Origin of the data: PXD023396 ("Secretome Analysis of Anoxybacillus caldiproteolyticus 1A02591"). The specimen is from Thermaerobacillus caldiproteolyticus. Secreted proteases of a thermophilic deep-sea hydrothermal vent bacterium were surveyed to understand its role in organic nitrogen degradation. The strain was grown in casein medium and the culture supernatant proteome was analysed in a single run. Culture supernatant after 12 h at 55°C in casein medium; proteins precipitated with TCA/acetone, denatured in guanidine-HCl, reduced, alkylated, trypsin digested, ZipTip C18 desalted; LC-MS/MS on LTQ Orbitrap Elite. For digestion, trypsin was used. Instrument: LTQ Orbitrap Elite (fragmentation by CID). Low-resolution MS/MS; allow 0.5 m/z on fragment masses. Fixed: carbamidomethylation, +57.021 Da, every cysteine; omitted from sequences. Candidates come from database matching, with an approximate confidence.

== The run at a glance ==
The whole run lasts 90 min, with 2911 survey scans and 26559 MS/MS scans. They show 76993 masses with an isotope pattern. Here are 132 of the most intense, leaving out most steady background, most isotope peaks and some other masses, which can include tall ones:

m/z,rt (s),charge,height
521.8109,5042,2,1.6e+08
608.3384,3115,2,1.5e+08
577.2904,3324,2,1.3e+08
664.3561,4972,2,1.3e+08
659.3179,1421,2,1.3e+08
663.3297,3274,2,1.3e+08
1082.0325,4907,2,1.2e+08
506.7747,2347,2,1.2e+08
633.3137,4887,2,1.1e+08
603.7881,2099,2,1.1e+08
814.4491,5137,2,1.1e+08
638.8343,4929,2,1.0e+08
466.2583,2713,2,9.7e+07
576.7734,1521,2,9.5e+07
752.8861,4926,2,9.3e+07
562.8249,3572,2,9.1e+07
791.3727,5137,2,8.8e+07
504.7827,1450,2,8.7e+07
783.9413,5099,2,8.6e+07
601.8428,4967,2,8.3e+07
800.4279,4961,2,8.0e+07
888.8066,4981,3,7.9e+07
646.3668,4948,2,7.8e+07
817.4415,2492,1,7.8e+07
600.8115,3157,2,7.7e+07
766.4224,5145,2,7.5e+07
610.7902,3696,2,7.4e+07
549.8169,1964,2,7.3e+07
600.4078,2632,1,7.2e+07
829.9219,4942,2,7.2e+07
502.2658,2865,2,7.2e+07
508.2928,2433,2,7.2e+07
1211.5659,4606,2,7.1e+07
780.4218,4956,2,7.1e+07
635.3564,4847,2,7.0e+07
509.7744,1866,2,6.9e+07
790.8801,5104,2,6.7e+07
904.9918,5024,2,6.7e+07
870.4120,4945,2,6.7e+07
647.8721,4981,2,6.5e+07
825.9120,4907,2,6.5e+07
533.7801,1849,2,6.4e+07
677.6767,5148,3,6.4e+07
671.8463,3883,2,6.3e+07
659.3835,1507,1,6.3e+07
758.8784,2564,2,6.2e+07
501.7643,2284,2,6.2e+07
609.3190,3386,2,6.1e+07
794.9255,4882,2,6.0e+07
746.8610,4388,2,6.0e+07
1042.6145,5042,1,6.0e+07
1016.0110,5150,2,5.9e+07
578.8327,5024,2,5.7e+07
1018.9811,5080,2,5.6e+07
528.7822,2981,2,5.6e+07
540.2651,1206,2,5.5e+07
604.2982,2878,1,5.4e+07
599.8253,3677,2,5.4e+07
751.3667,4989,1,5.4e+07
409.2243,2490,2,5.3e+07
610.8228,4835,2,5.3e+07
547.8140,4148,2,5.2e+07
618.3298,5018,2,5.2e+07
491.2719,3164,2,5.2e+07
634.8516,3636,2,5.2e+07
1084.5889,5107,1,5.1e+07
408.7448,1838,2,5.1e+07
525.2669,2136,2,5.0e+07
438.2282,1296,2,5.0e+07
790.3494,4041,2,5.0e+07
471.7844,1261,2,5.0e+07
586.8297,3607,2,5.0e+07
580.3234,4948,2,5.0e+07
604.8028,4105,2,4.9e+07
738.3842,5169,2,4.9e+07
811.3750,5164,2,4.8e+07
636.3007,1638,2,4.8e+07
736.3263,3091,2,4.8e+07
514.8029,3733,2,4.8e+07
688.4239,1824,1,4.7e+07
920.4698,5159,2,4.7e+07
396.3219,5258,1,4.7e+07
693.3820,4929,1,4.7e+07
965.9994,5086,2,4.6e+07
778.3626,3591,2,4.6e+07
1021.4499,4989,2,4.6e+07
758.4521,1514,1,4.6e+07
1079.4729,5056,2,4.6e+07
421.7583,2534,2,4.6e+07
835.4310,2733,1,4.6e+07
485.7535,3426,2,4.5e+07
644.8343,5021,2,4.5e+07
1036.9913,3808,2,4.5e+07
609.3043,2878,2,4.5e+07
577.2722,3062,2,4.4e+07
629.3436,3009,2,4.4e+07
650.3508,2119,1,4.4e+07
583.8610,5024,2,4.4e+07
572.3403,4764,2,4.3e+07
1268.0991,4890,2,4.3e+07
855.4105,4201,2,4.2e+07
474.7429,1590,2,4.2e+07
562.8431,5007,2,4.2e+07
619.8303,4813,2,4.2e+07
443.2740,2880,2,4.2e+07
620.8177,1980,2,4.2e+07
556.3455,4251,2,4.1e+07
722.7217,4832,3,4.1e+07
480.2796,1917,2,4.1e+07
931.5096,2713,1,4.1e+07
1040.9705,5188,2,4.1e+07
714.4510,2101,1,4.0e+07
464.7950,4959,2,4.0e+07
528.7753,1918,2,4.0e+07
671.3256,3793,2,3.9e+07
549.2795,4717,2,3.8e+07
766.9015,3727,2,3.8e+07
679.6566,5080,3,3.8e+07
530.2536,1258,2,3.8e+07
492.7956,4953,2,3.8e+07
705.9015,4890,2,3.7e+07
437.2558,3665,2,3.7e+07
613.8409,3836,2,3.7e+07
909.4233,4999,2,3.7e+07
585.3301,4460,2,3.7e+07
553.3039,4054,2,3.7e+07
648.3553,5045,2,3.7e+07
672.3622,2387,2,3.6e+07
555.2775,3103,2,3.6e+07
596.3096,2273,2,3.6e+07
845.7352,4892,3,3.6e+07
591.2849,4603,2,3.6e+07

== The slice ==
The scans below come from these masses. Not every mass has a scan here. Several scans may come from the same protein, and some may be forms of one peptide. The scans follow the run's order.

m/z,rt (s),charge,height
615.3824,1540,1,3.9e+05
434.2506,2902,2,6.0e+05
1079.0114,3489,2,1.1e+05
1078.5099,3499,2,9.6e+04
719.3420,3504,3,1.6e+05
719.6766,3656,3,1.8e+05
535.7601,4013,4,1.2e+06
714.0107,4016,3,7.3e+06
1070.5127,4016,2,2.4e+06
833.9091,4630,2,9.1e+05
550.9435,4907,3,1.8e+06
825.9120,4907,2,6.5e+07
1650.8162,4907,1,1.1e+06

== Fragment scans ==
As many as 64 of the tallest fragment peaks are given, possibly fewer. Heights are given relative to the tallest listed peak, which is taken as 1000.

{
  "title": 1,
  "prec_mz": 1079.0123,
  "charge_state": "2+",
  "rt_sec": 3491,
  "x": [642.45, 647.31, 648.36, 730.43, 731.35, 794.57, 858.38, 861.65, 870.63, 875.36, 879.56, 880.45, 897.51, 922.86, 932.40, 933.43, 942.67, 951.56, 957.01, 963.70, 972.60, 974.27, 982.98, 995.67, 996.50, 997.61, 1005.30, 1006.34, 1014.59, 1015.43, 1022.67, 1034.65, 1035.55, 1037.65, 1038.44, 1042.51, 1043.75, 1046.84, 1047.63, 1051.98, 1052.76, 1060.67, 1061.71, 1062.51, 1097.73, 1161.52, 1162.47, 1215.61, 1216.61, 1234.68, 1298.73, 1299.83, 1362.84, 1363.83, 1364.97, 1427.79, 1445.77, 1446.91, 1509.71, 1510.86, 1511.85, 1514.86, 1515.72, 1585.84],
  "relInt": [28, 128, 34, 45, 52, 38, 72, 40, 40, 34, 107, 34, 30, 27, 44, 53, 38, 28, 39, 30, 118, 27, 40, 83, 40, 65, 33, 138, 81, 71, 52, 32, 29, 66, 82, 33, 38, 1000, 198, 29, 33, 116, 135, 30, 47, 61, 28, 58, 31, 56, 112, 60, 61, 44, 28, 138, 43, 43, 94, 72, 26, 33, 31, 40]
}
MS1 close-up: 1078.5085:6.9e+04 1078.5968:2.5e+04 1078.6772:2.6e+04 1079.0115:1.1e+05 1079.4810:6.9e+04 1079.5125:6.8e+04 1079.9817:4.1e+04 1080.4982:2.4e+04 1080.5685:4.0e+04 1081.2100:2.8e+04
Fragment ions: 647.31 -> y5+ | 794.57 -> y6+ | 1161.52 -> y9+ | 1298.73 -> y10+ | 1427.79 -> y11+ | 1514.86 -> y12+ | 1585.84 -> y13+ | 1014.59 -> y17++ | 642.45 -> b6+ | 858.38 -> b8+ | 995.67 -> b9+ | 1215.61 -> b11+ | 1362.84 -> b12+ | 1509.71 -> b13+ | 1034.65 -> b10-H2O+ | 648.36 -> y5+ isotope | 996.50 -> b9+ isotope | 1162.47 -> y9+ isotope | 1216.61 -> b11+ isotope | 1299.83 -> y10+ isotope | 1363.83 -> b12+ isotope | 1510.86 -> b13+ isotope | 1515.72 -> y12+ isotope
Match: KAEELASEHGYFM[+15.9949]PQQFK as its M+1 isotope 99%
Source protein: Cysteine synthase (HNR31_003544, A0A7W0BZF2, Thermaerobacillus caldiproteolyticus)

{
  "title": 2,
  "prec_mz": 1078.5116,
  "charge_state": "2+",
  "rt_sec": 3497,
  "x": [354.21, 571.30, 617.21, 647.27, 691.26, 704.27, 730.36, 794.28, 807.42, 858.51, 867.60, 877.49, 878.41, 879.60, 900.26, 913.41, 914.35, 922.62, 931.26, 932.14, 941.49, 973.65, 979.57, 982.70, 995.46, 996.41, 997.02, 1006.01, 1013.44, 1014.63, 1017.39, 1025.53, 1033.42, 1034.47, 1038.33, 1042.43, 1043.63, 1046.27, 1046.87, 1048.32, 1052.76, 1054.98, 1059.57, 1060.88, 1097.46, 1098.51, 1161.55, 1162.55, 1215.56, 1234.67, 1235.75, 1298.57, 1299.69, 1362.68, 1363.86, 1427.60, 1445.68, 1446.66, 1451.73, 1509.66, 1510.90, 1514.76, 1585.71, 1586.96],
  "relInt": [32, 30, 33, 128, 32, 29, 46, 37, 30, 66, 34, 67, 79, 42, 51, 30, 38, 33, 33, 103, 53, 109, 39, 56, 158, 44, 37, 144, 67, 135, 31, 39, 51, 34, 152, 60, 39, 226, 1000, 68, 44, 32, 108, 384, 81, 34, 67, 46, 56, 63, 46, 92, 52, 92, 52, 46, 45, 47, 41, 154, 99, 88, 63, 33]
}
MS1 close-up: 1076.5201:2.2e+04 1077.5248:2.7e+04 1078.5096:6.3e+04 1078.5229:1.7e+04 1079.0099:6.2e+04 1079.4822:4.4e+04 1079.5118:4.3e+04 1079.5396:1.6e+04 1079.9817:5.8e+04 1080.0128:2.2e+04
Fragment ions: 647.27 -> y5+ | 794.28 -> y6+ | 941.49 -> y7+ | 1161.55 -> y9+ | 1298.57 -> y10+ | 1427.60 -> y11+ | 1514.76 -> y12+ | 1585.71 -> y13+ | 1014.63 -> y17++ | 571.30 -> b5+ | 858.51 -> b8+ | 995.46 -> b9+ | 1215.56 -> b11+ | 1362.68 -> b12+ | 1509.66 -> b13+ | 932.14 -> b16++ | 996.41 -> b9+ isotope | 1162.55 -> y9+ isotope | 1299.69 -> y10+ isotope | 1363.86 -> b12+ isotope
Match: KAEELASEHGYFM[+15.9949]PQQFK 99%
Source protein: Cysteine synthase (HNR31_003544, A0A7W0BZF2, Thermaerobacillus caldiproteolyticus)

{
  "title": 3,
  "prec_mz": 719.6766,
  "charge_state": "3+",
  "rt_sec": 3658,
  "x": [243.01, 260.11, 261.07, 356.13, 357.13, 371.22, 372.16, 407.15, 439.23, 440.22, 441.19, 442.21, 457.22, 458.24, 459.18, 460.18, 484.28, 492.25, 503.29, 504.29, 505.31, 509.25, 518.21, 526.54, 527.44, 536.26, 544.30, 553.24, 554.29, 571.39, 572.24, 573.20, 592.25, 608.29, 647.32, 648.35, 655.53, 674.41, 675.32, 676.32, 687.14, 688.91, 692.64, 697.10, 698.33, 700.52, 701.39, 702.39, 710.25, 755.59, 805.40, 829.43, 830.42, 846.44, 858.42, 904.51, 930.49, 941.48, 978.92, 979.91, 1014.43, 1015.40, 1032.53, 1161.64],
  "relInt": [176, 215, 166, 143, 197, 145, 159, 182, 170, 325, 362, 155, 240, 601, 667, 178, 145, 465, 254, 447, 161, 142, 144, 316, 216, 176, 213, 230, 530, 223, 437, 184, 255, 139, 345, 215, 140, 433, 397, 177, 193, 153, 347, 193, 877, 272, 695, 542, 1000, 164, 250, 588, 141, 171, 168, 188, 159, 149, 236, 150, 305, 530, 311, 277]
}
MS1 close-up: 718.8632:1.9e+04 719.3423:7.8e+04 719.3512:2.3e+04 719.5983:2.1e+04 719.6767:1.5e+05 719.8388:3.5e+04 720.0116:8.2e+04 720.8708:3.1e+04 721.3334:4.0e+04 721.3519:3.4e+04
Fragment ions: 647.32 -> y5+ | 941.48 -> y7+ | 1161.64 -> y9+ | 978.92 -> y16++ | 1014.43 -> y17++ | 458.24 -> b4+ | 571.39 -> b5+ | 858.42 -> b8+ | 526.54 -> b10++ | 608.29 -> b11++ | 755.59 -> b13++ | 504.29 -> b13+++ | 440.22 -> b4-H2O+ | 553.24 -> b5-H2O+ or y8++
Match: KAEELASEHGYFM[+15.9949]PQQFK as its M+1 isotope 99%
Source protein: Cysteine synthase (HNR31_003544, A0A7W0BZF2, Thermaerobacillus caldiproteolyticus)

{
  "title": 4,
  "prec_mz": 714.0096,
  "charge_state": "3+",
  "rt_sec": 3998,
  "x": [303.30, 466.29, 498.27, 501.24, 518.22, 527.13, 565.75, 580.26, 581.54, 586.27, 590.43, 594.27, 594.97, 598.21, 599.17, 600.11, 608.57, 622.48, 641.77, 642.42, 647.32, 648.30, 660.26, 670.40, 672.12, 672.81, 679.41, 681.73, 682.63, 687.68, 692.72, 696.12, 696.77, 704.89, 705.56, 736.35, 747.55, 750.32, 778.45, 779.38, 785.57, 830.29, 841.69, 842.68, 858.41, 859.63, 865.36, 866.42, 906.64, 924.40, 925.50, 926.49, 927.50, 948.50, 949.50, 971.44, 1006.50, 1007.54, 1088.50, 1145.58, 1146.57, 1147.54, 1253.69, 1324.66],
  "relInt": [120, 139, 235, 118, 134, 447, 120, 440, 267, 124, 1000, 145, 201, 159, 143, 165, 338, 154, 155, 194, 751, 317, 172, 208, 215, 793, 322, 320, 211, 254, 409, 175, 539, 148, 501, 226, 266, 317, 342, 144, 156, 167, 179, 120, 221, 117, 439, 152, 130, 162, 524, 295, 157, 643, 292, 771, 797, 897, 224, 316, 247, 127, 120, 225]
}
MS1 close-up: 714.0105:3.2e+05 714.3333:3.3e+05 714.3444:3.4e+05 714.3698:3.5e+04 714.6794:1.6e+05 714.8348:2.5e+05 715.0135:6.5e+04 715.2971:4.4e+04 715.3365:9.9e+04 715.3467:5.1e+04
Relative to scan 2, the neutral mass is about 16.00 Da lighter. Recurring here: scan 2's b8+ and y5+. Shifted by that mass, divided by the ion's charge: scan 2's b16++ to 924.40, y6+ to 778.45, y7+ to 925.50, y9+ to 1145.58, y17++ to 1006.50.
Fragment ions: 647.32 -> y5+ | 778.45 -> y6+ | 925.50 -> y7+ | 1088.50 -> y8+ | 1145.58 -> y9+ | 750.32 -> y12++ | 785.57 -> y13++ | 906.64 -> y15++ | 971.44 -> y16++ | 1006.50 -> y17++ | 642.42 -> b6+ | 858.41 -> b8+ | 498.27 -> b9++ | 527.13 -> b10++ | 608.57 -> b11++ | 681.73 -> b12++ | 747.55 -> b13++ | 924.40 -> b16++ | 641.77 -> y10++ or y16-H2O+++ | 648.30 -> y5+ isotope | 779.38 -> y6+ isotope | 926.49 -> y7+ isotope | 1146.57 -> y9+ isotope
Match: KAEELASEHGYFMPQQFK 99%
Source protein: Cysteine synthase (HNR31_003544, A0A7W0BZF2, Thermaerobacillus caldiproteolyticus)

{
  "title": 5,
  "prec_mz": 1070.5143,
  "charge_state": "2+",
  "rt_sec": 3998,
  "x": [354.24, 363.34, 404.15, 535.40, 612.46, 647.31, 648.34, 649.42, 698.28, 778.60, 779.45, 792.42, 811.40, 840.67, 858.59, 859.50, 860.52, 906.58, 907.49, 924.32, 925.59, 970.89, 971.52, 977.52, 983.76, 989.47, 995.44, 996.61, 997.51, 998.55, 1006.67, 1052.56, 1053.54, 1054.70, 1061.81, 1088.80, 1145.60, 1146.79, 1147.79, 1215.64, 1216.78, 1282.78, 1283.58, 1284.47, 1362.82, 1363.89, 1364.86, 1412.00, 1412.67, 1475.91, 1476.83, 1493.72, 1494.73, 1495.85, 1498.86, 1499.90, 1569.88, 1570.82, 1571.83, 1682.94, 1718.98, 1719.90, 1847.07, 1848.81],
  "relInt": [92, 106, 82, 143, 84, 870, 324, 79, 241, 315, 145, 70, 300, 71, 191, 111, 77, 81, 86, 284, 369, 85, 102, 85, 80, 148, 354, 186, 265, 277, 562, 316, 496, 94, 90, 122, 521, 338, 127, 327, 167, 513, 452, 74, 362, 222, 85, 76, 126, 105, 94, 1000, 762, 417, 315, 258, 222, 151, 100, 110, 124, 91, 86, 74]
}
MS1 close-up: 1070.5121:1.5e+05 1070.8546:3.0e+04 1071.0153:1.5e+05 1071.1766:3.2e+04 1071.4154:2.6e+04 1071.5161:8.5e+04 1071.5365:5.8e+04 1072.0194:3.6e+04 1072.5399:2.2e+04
Same neutral mass as scan 4, at another charge and at about the same time. Shared peaks include that scan's b8+, y5+, y6+, y7+, y8+, y9+, y15++ and y17++.
Fragment ions: 647.31 -> y5+ | 778.60 -> y6+ | 925.59 -> y7+ | 1088.80 -> y8+ | 1145.60 -> y9+ | 1282.78 -> y10+ | 1412.00 -> y11+ | 1498.86 -> y12+ | 1569.88 -> y13+ | 1682.94 -> y14+ | 906.58 -> y15++ | 970.89 -> y16++ | 1006.67 -> y17++ | 858.59 -> b8+ | 995.44 -> b9+ | 1052.56 -> b10+ | 1215.64 -> b11+ | 1362.82 -> b12+ | 1493.72 -> b13+ | 1718.98 -> b15+ | 1847.07 -> b16+ | 907.49 -> y7-H2O+ | 840.67 -> b8-H2O+ | 977.52 -> b9-H2O+ | 1475.91 -> b13-H2O+ | 997.51 -> b17++ or y17-H2O++ | 1061.81 -> p-H2O++ | 648.34 -> y5+ isotope | 779.45 -> y6+ isotope | 859.50 -> b8+ isotope | 996.61 -> b9+ isotope | 1146.79 -> y9+ isotope | 1216.78 -> b11+ isotope | 1363.89 -> b12+ isotope | 1476.83 -> b13-H2O+ isotope | 1494.73 -> b13+ isotope | 1499.90 -> y12+ isotope | 1570.82 -> y13+ isotope | 1719.90 -> b15+ isotope
Match: KAEELASEHGYFMPQQFK 99%
Source protein: Cysteine synthase (HNR31_003544, A0A7W0BZF2, Thermaerobacillus caldiproteolyticus)

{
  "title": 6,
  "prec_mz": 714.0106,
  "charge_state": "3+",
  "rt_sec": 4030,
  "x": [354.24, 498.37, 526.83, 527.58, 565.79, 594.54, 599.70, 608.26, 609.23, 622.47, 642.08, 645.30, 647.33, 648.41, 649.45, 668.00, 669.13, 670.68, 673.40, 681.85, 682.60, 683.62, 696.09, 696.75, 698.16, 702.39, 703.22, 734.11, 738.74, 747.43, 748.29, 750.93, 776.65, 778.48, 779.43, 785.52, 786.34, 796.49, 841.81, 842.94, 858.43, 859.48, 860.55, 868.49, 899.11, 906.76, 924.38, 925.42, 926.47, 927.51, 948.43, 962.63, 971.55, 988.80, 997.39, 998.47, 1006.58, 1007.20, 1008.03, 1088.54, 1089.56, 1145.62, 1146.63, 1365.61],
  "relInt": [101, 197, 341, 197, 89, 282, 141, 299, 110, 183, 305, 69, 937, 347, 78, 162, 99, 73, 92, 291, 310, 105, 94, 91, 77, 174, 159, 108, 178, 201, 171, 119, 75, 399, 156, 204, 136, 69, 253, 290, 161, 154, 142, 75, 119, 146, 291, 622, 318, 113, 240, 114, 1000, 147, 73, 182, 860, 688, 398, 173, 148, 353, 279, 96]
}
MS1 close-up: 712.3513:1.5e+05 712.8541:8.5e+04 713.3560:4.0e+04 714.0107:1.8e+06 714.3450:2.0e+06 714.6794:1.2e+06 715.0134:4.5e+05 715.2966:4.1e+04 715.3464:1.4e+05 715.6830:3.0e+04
The same precursor as scan 4. Recurring here: scan 4's y5+, y6+, y7+, y8+, y9+, y13++, y15++ and y17++.
Fragment ions: 647.33 -> y5+ | 778.48 -> y6+ | 925.42 -> y7+ | 1088.54 -> y8+ | 1145.62 -> y9+ | 642.08 -> y10++ | 785.52 -> y13++ | 841.81 -> y14++ | 906.76 -> y15++ | 1006.58 -> y17++ | 858.43 -> b8+ | 498.37 -> b9++ | 526.83 -> b10++ | 608.26 -> b11++ | 681.85 -> b12++ | 747.43 -> b13++ | 924.38 -> b16++ | 648.41 -> y5+ isotope | 779.43 -> y6+ isotope | 926.47 -> y7+ isotope | 1089.56 -> y8+ isotope | 1146.63 -> y9+ isotope
Match: KAEELASEHGYFMPQQFK 99%
Source protein: Cysteine synthase (HNR31_003544, A0A7W0BZF2, Thermaerobacillus caldiproteolyticus)

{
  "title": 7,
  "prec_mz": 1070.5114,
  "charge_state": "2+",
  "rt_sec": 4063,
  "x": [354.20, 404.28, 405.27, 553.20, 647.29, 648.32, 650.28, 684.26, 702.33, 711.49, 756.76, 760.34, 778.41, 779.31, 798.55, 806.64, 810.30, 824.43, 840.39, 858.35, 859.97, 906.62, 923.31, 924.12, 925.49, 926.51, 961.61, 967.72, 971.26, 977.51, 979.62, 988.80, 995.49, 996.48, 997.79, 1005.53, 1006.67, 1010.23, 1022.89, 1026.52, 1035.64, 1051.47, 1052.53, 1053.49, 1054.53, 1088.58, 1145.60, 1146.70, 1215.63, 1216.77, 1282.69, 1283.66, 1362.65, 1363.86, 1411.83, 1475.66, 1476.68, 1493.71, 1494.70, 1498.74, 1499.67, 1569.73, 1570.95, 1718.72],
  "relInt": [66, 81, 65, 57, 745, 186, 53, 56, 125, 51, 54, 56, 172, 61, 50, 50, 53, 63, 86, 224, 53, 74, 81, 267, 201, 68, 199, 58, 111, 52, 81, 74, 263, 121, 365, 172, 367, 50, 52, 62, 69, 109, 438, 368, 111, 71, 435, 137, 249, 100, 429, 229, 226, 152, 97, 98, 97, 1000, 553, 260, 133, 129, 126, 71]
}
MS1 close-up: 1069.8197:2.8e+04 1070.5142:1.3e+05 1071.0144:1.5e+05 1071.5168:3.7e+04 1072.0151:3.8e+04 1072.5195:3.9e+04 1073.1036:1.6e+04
The same neutral mass as scan 4, in a different charge state. The peaks in common include scan 4's y5+, y6+, y7+, y8+, y9+, y15++, y16++ and y17++.
Fragment ions: 647.29 -> y5+ | 778.41 -> y6+ | 925.49 -> y7+ | 1088.58 -> y8+ | 1145.60 -> y9+ | 1282.69 -> y10+ | 1411.83 -> y11+ | 1498.74 -> y12+ | 1569.73 -> y13+ | 906.62 -> y15++ | 971.26 -> y16++ | 1006.67 -> y17++ | 858.35 -> b8+ | 995.49 -> b9+ | 1052.53 -> b10+ | 1215.63 -> b11+ | 1362.65 -> b12+ | 1493.71 -> b13+ | 1718.72 -> b15+ | 859.97 -> b15++ | 924.12 -> b16++ | 404.28 -> y3-H2O+ | 760.34 -> y6-H2O+ | 553.20 -> b5-H2O+ | 711.49 -> b7-H2O+ | 840.39 -> b8-H2O+ | 977.51 -> b9-H2O+ | 1035.64 -> b10-NH3+ | 1475.66 -> b13-H2O+ | 997.79 -> b17++ or y17-H2O++ | 648.32 -> y5+ isotope | 779.31 -> y6+ isotope | 926.51 -> y7+ isotope | 996.48 -> b9+ isotope | 1053.49 -> b10+ isotope | 1146.70 -> y9+ isotope | 1216.77 -> b11+ isotope | 1283.66 -> y10+ isotope | 1494.70 -> b13+ isotope | 1499.67 -> y12+ isotope
Match: KAEELASEHGYFMPQQFK 99%
Source protein: Cysteine synthase (HNR31_003544, A0A7W0BZF2, Thermaerobacillus caldiproteolyticus)

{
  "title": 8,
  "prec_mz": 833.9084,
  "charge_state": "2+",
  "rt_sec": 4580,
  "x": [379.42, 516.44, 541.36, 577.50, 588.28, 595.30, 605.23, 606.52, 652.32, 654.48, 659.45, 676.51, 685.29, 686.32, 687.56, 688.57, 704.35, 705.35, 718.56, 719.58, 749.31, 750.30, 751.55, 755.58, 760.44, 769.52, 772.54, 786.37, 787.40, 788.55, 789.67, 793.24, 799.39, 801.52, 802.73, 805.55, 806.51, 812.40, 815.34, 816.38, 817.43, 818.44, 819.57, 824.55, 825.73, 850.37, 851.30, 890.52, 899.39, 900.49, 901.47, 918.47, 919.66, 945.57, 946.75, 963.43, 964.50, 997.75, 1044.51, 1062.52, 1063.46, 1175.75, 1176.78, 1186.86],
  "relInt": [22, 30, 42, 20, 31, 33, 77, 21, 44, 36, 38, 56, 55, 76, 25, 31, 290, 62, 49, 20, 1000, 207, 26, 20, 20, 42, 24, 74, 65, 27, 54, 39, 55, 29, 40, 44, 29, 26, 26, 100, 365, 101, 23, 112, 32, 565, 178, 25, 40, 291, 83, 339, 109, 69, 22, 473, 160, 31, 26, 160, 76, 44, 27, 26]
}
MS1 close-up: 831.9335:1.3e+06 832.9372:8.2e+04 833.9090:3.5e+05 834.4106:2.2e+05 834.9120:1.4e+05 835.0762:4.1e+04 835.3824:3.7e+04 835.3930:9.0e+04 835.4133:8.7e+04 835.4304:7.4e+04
Fragment ions: 595.30 -> y5+ | 652.32 -> y6+ | 749.31 -> y7+ | 850.37 -> y8+ | 963.43 -> y9+ | 1062.52 -> y10+ | 605.23 -> b6+ | 704.35 -> b7+ | 817.43 -> b8+ | 918.47 -> b9+ | 686.32 -> b7-H2O+ | 799.39 -> b8-H2O+ | 900.49 -> b9-H2O+ | 890.52 -> a9+ | 705.35 -> b7+ isotope | 750.30 -> y7+ isotope | 818.44 -> b8+ isotope | 851.30 -> y8+ isotope | 901.47 -> b9-H2O+ isotope | 919.66 -> b9+ isotope | 964.50 -> y9+ isotope | 1063.46 -> y10+ isotope
Match: AYGAELVLTPGSEGM[+15.9949]R 99%
Source protein: Cysteine synthase (HNR31_003544, A0A7W0BZF2, Thermaerobacillus caldiproteolyticus)

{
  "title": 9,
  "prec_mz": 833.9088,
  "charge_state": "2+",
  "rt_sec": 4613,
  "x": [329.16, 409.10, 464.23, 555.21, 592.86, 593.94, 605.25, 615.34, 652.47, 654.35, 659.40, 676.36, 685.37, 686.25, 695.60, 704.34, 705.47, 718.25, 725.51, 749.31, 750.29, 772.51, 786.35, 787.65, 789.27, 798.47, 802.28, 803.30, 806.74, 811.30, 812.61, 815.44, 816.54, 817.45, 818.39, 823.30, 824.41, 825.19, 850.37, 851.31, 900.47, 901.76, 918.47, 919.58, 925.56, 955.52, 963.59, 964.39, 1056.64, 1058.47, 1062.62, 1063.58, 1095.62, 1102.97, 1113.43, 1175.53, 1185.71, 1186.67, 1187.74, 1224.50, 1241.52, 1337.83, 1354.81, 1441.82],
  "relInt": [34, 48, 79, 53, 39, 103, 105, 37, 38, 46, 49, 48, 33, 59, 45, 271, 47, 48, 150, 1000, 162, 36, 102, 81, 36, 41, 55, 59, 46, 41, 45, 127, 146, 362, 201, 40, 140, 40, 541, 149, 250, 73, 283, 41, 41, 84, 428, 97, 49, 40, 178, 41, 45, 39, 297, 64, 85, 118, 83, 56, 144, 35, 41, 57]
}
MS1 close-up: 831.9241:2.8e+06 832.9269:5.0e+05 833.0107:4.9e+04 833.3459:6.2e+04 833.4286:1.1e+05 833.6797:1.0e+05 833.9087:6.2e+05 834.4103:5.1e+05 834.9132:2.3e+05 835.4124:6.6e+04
Same precursor as scan 8. The peaks in common include scan 8's b6+, b7+, b8+, b9+, y7+, y8+, y9+ and y10+.
Fragment ions: 749.31 -> y7+ | 850.37 -> y8+ | 963.59 -> y9+ | 1062.62 -> y10+ | 1175.53 -> y11+ | 798.47 -> y15++ | 605.25 -> b6+ | 704.34 -> b7+ | 817.45 -> b8+ | 918.47 -> b9+ | 686.25 -> b7-H2O+ | 900.47 -> b9-H2O+ | 464.23 -> a5+ | 676.36 -> a7+ | 705.47 -> b7+ isotope | 750.29 -> y7+ isotope | 818.39 -> b8+ isotope | 851.31 -> y8+ isotope | 919.58 -> b9+ isotope | 1063.58 -> y10+ isotope
Match: AYGAELVLTPGSEGM[+15.9949]R 90%
Source protein: Cysteine synthase (HNR31_003544, A0A7W0BZF2, Thermaerobacillus caldiproteolyticus)

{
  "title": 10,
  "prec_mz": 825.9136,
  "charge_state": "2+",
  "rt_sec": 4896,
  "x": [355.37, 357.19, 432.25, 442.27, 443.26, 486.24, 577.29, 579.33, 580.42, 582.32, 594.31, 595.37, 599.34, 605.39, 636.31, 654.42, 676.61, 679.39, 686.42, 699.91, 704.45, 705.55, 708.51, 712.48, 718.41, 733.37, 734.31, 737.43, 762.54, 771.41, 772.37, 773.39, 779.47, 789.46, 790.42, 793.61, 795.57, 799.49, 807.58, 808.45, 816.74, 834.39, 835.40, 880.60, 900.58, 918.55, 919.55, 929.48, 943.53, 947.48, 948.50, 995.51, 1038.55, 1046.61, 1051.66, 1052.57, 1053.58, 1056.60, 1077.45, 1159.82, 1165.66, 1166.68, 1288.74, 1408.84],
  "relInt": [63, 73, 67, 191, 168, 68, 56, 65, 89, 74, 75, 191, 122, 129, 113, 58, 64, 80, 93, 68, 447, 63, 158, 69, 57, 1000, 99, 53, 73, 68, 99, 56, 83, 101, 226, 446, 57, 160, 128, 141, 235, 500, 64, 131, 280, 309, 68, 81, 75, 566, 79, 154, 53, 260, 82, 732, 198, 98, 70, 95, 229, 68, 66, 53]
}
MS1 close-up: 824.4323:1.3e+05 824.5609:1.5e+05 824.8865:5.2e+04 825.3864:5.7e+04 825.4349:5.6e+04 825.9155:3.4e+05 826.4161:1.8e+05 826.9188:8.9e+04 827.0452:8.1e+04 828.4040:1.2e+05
Against scan 8, this peptide measures about 15.99 Da lighter. Shared peaks include scan 8's b6+, b7+ and b9+. Moved by the same mass: that scan's y5+ to 579.33, y6+ to 636.31, y7+ to 733.37, y8+ to 834.39, y9+ to 947.48.
Fragment ions: 579.33 -> y5+ | 636.31 -> y6+ | 733.37 -> y7+ | 834.39 -> y8+ | 947.48 -> y9+ | 1046.61 -> y10+ | 580.42 -> y11++ | 790.42 -> y15++ | 605.39 -> b6+ | 704.45 -> b7+ | 918.55 -> b9+ | 929.48 -> y9-H2O+ | 699.91 -> y14-H2O++ | 686.42 -> b7-H2O+ | 799.49 -> b8-H2O+ | 900.58 -> b9-H2O+ | 577.29 -> a6+ | 789.46 -> a8+ | 1159.82 -> y11+ or b12+ | 705.55 -> b7+ isotope | 734.31 -> y7+ isotope | 835.40 -> y8+ isotope | 919.55 -> b9+ isotope | 948.50 -> y9+ isotope
Match: AYGAELVLTPGSEGMR 99%
Source protein: Cysteine synthase (HNR31_003544, A0A7W0BZF2, Thermaerobacillus caldiproteolyticus)

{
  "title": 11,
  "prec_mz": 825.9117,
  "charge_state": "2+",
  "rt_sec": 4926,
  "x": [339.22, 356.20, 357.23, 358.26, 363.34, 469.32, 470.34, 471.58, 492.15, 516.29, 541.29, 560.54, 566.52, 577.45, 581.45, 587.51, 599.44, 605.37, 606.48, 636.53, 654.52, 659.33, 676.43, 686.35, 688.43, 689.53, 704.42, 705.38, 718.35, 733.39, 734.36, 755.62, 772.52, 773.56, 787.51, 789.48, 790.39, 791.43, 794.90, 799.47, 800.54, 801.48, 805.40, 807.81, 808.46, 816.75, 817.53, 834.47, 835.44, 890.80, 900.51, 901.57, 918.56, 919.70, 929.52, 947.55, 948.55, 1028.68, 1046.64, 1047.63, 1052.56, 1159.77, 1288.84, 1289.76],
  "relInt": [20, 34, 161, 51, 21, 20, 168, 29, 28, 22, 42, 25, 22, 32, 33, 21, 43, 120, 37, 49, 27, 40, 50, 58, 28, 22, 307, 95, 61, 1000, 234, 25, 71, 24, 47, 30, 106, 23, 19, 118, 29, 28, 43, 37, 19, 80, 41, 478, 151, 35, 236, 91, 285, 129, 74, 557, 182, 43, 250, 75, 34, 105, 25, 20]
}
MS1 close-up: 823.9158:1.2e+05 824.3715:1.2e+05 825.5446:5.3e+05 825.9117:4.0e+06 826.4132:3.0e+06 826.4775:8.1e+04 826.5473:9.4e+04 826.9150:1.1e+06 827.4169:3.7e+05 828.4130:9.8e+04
Same precursor as scan 10. The peaks in common include that scan's b6+, b7+, b9+, y7+, y8+, y9+, y10+ and y15++.
Fragment ions: 733.39 -> y7+ | 834.47 -> y8+ | 947.55 -> y9+ | 1046.64 -> y10+ | 790.39 -> y15++ | 605.37 -> b6+ | 704.42 -> b7+ | 918.56 -> b9+ | 929.52 -> y9-H2O+ | 1028.68 -> y10-H2O+ | 587.51 -> b6-H2O+ | 686.35 -> b7-H2O+ | 799.47 -> b8-H2O+ | 900.51 -> b9-H2O+ | 577.45 -> a6+ | 676.43 -> a7+ | 789.48 -> a8+ | 1159.77 -> y11+ or b12+ | 816.75 -> p-H2O++ | 606.48 -> b6+ isotope | 705.38 -> b7+ isotope | 734.36 -> y7+ isotope | 800.54 -> b8-H2O+ isotope | 835.44 -> y8+ isotope | 901.57 -> b9-H2O+ isotope | 919.70 -> b9+ isotope | 948.55 -> y9+ isotope | 1047.63 -> y10+ isotope
Match: AYGAELVLTPGSEGMR 99%
Source protein: Cysteine synthase (HNR31_003544, A0A7W0BZF2, Thermaerobacillus caldiproteolyticus)

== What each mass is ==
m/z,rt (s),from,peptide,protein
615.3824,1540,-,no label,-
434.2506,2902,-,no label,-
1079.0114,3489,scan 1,KAEELASEHGYFM[+15.9949]PQQFK as its M+1 isotope,Cysteine synthase (A0A7W0BZF2)
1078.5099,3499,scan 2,KAEELASEHGYFM[+15.9949]PQQFK,Cysteine synthase (A0A7W0BZF2)
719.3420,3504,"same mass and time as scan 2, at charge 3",KAEELASEHGYFM[+15.9949]PQQFK,Cysteine synthase (A0A7W0BZF2)
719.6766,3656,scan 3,KAEELASEHGYFM[+15.9949]PQQFK as its M+1 isotope,Cysteine synthase (A0A7W0BZF2)
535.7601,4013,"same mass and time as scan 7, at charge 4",KAEELASEHGYFMPQQFK,Cysteine synthase (A0A7W0BZF2)
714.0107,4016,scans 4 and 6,KAEELASEHGYFMPQQFK,Cysteine synthase (A0A7W0BZF2)
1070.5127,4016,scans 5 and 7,KAEELASEHGYFMPQQFK,Cysteine synthase (A0A7W0BZF2)
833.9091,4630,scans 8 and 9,AYGAELVLTPGSEGM[+15.9949]R,Cysteine synthase (A0A7W0BZF2)
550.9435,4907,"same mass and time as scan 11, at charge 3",AYGAELVLTPGSEGMR,Cysteine synthase (A0A7W0BZF2)
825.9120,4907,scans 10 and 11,AYGAELVLTPGSEGMR,Cysteine synthase (A0A7W0BZF2)
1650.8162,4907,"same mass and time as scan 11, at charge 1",AYGAELVLTPGSEGMR,Cysteine synthase (A0A7W0BZF2)

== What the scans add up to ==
- Scans 1, 2, 3, 4, 5, 6, 7, 8, 9, 10 and 11: 2 peptides of Cysteine synthase (HNR31_003544, A0A7W0BZF2, Thermaerobacillus caldiproteolyticus). These scans cover residues 109-124 and 129-146 of its 308 residues.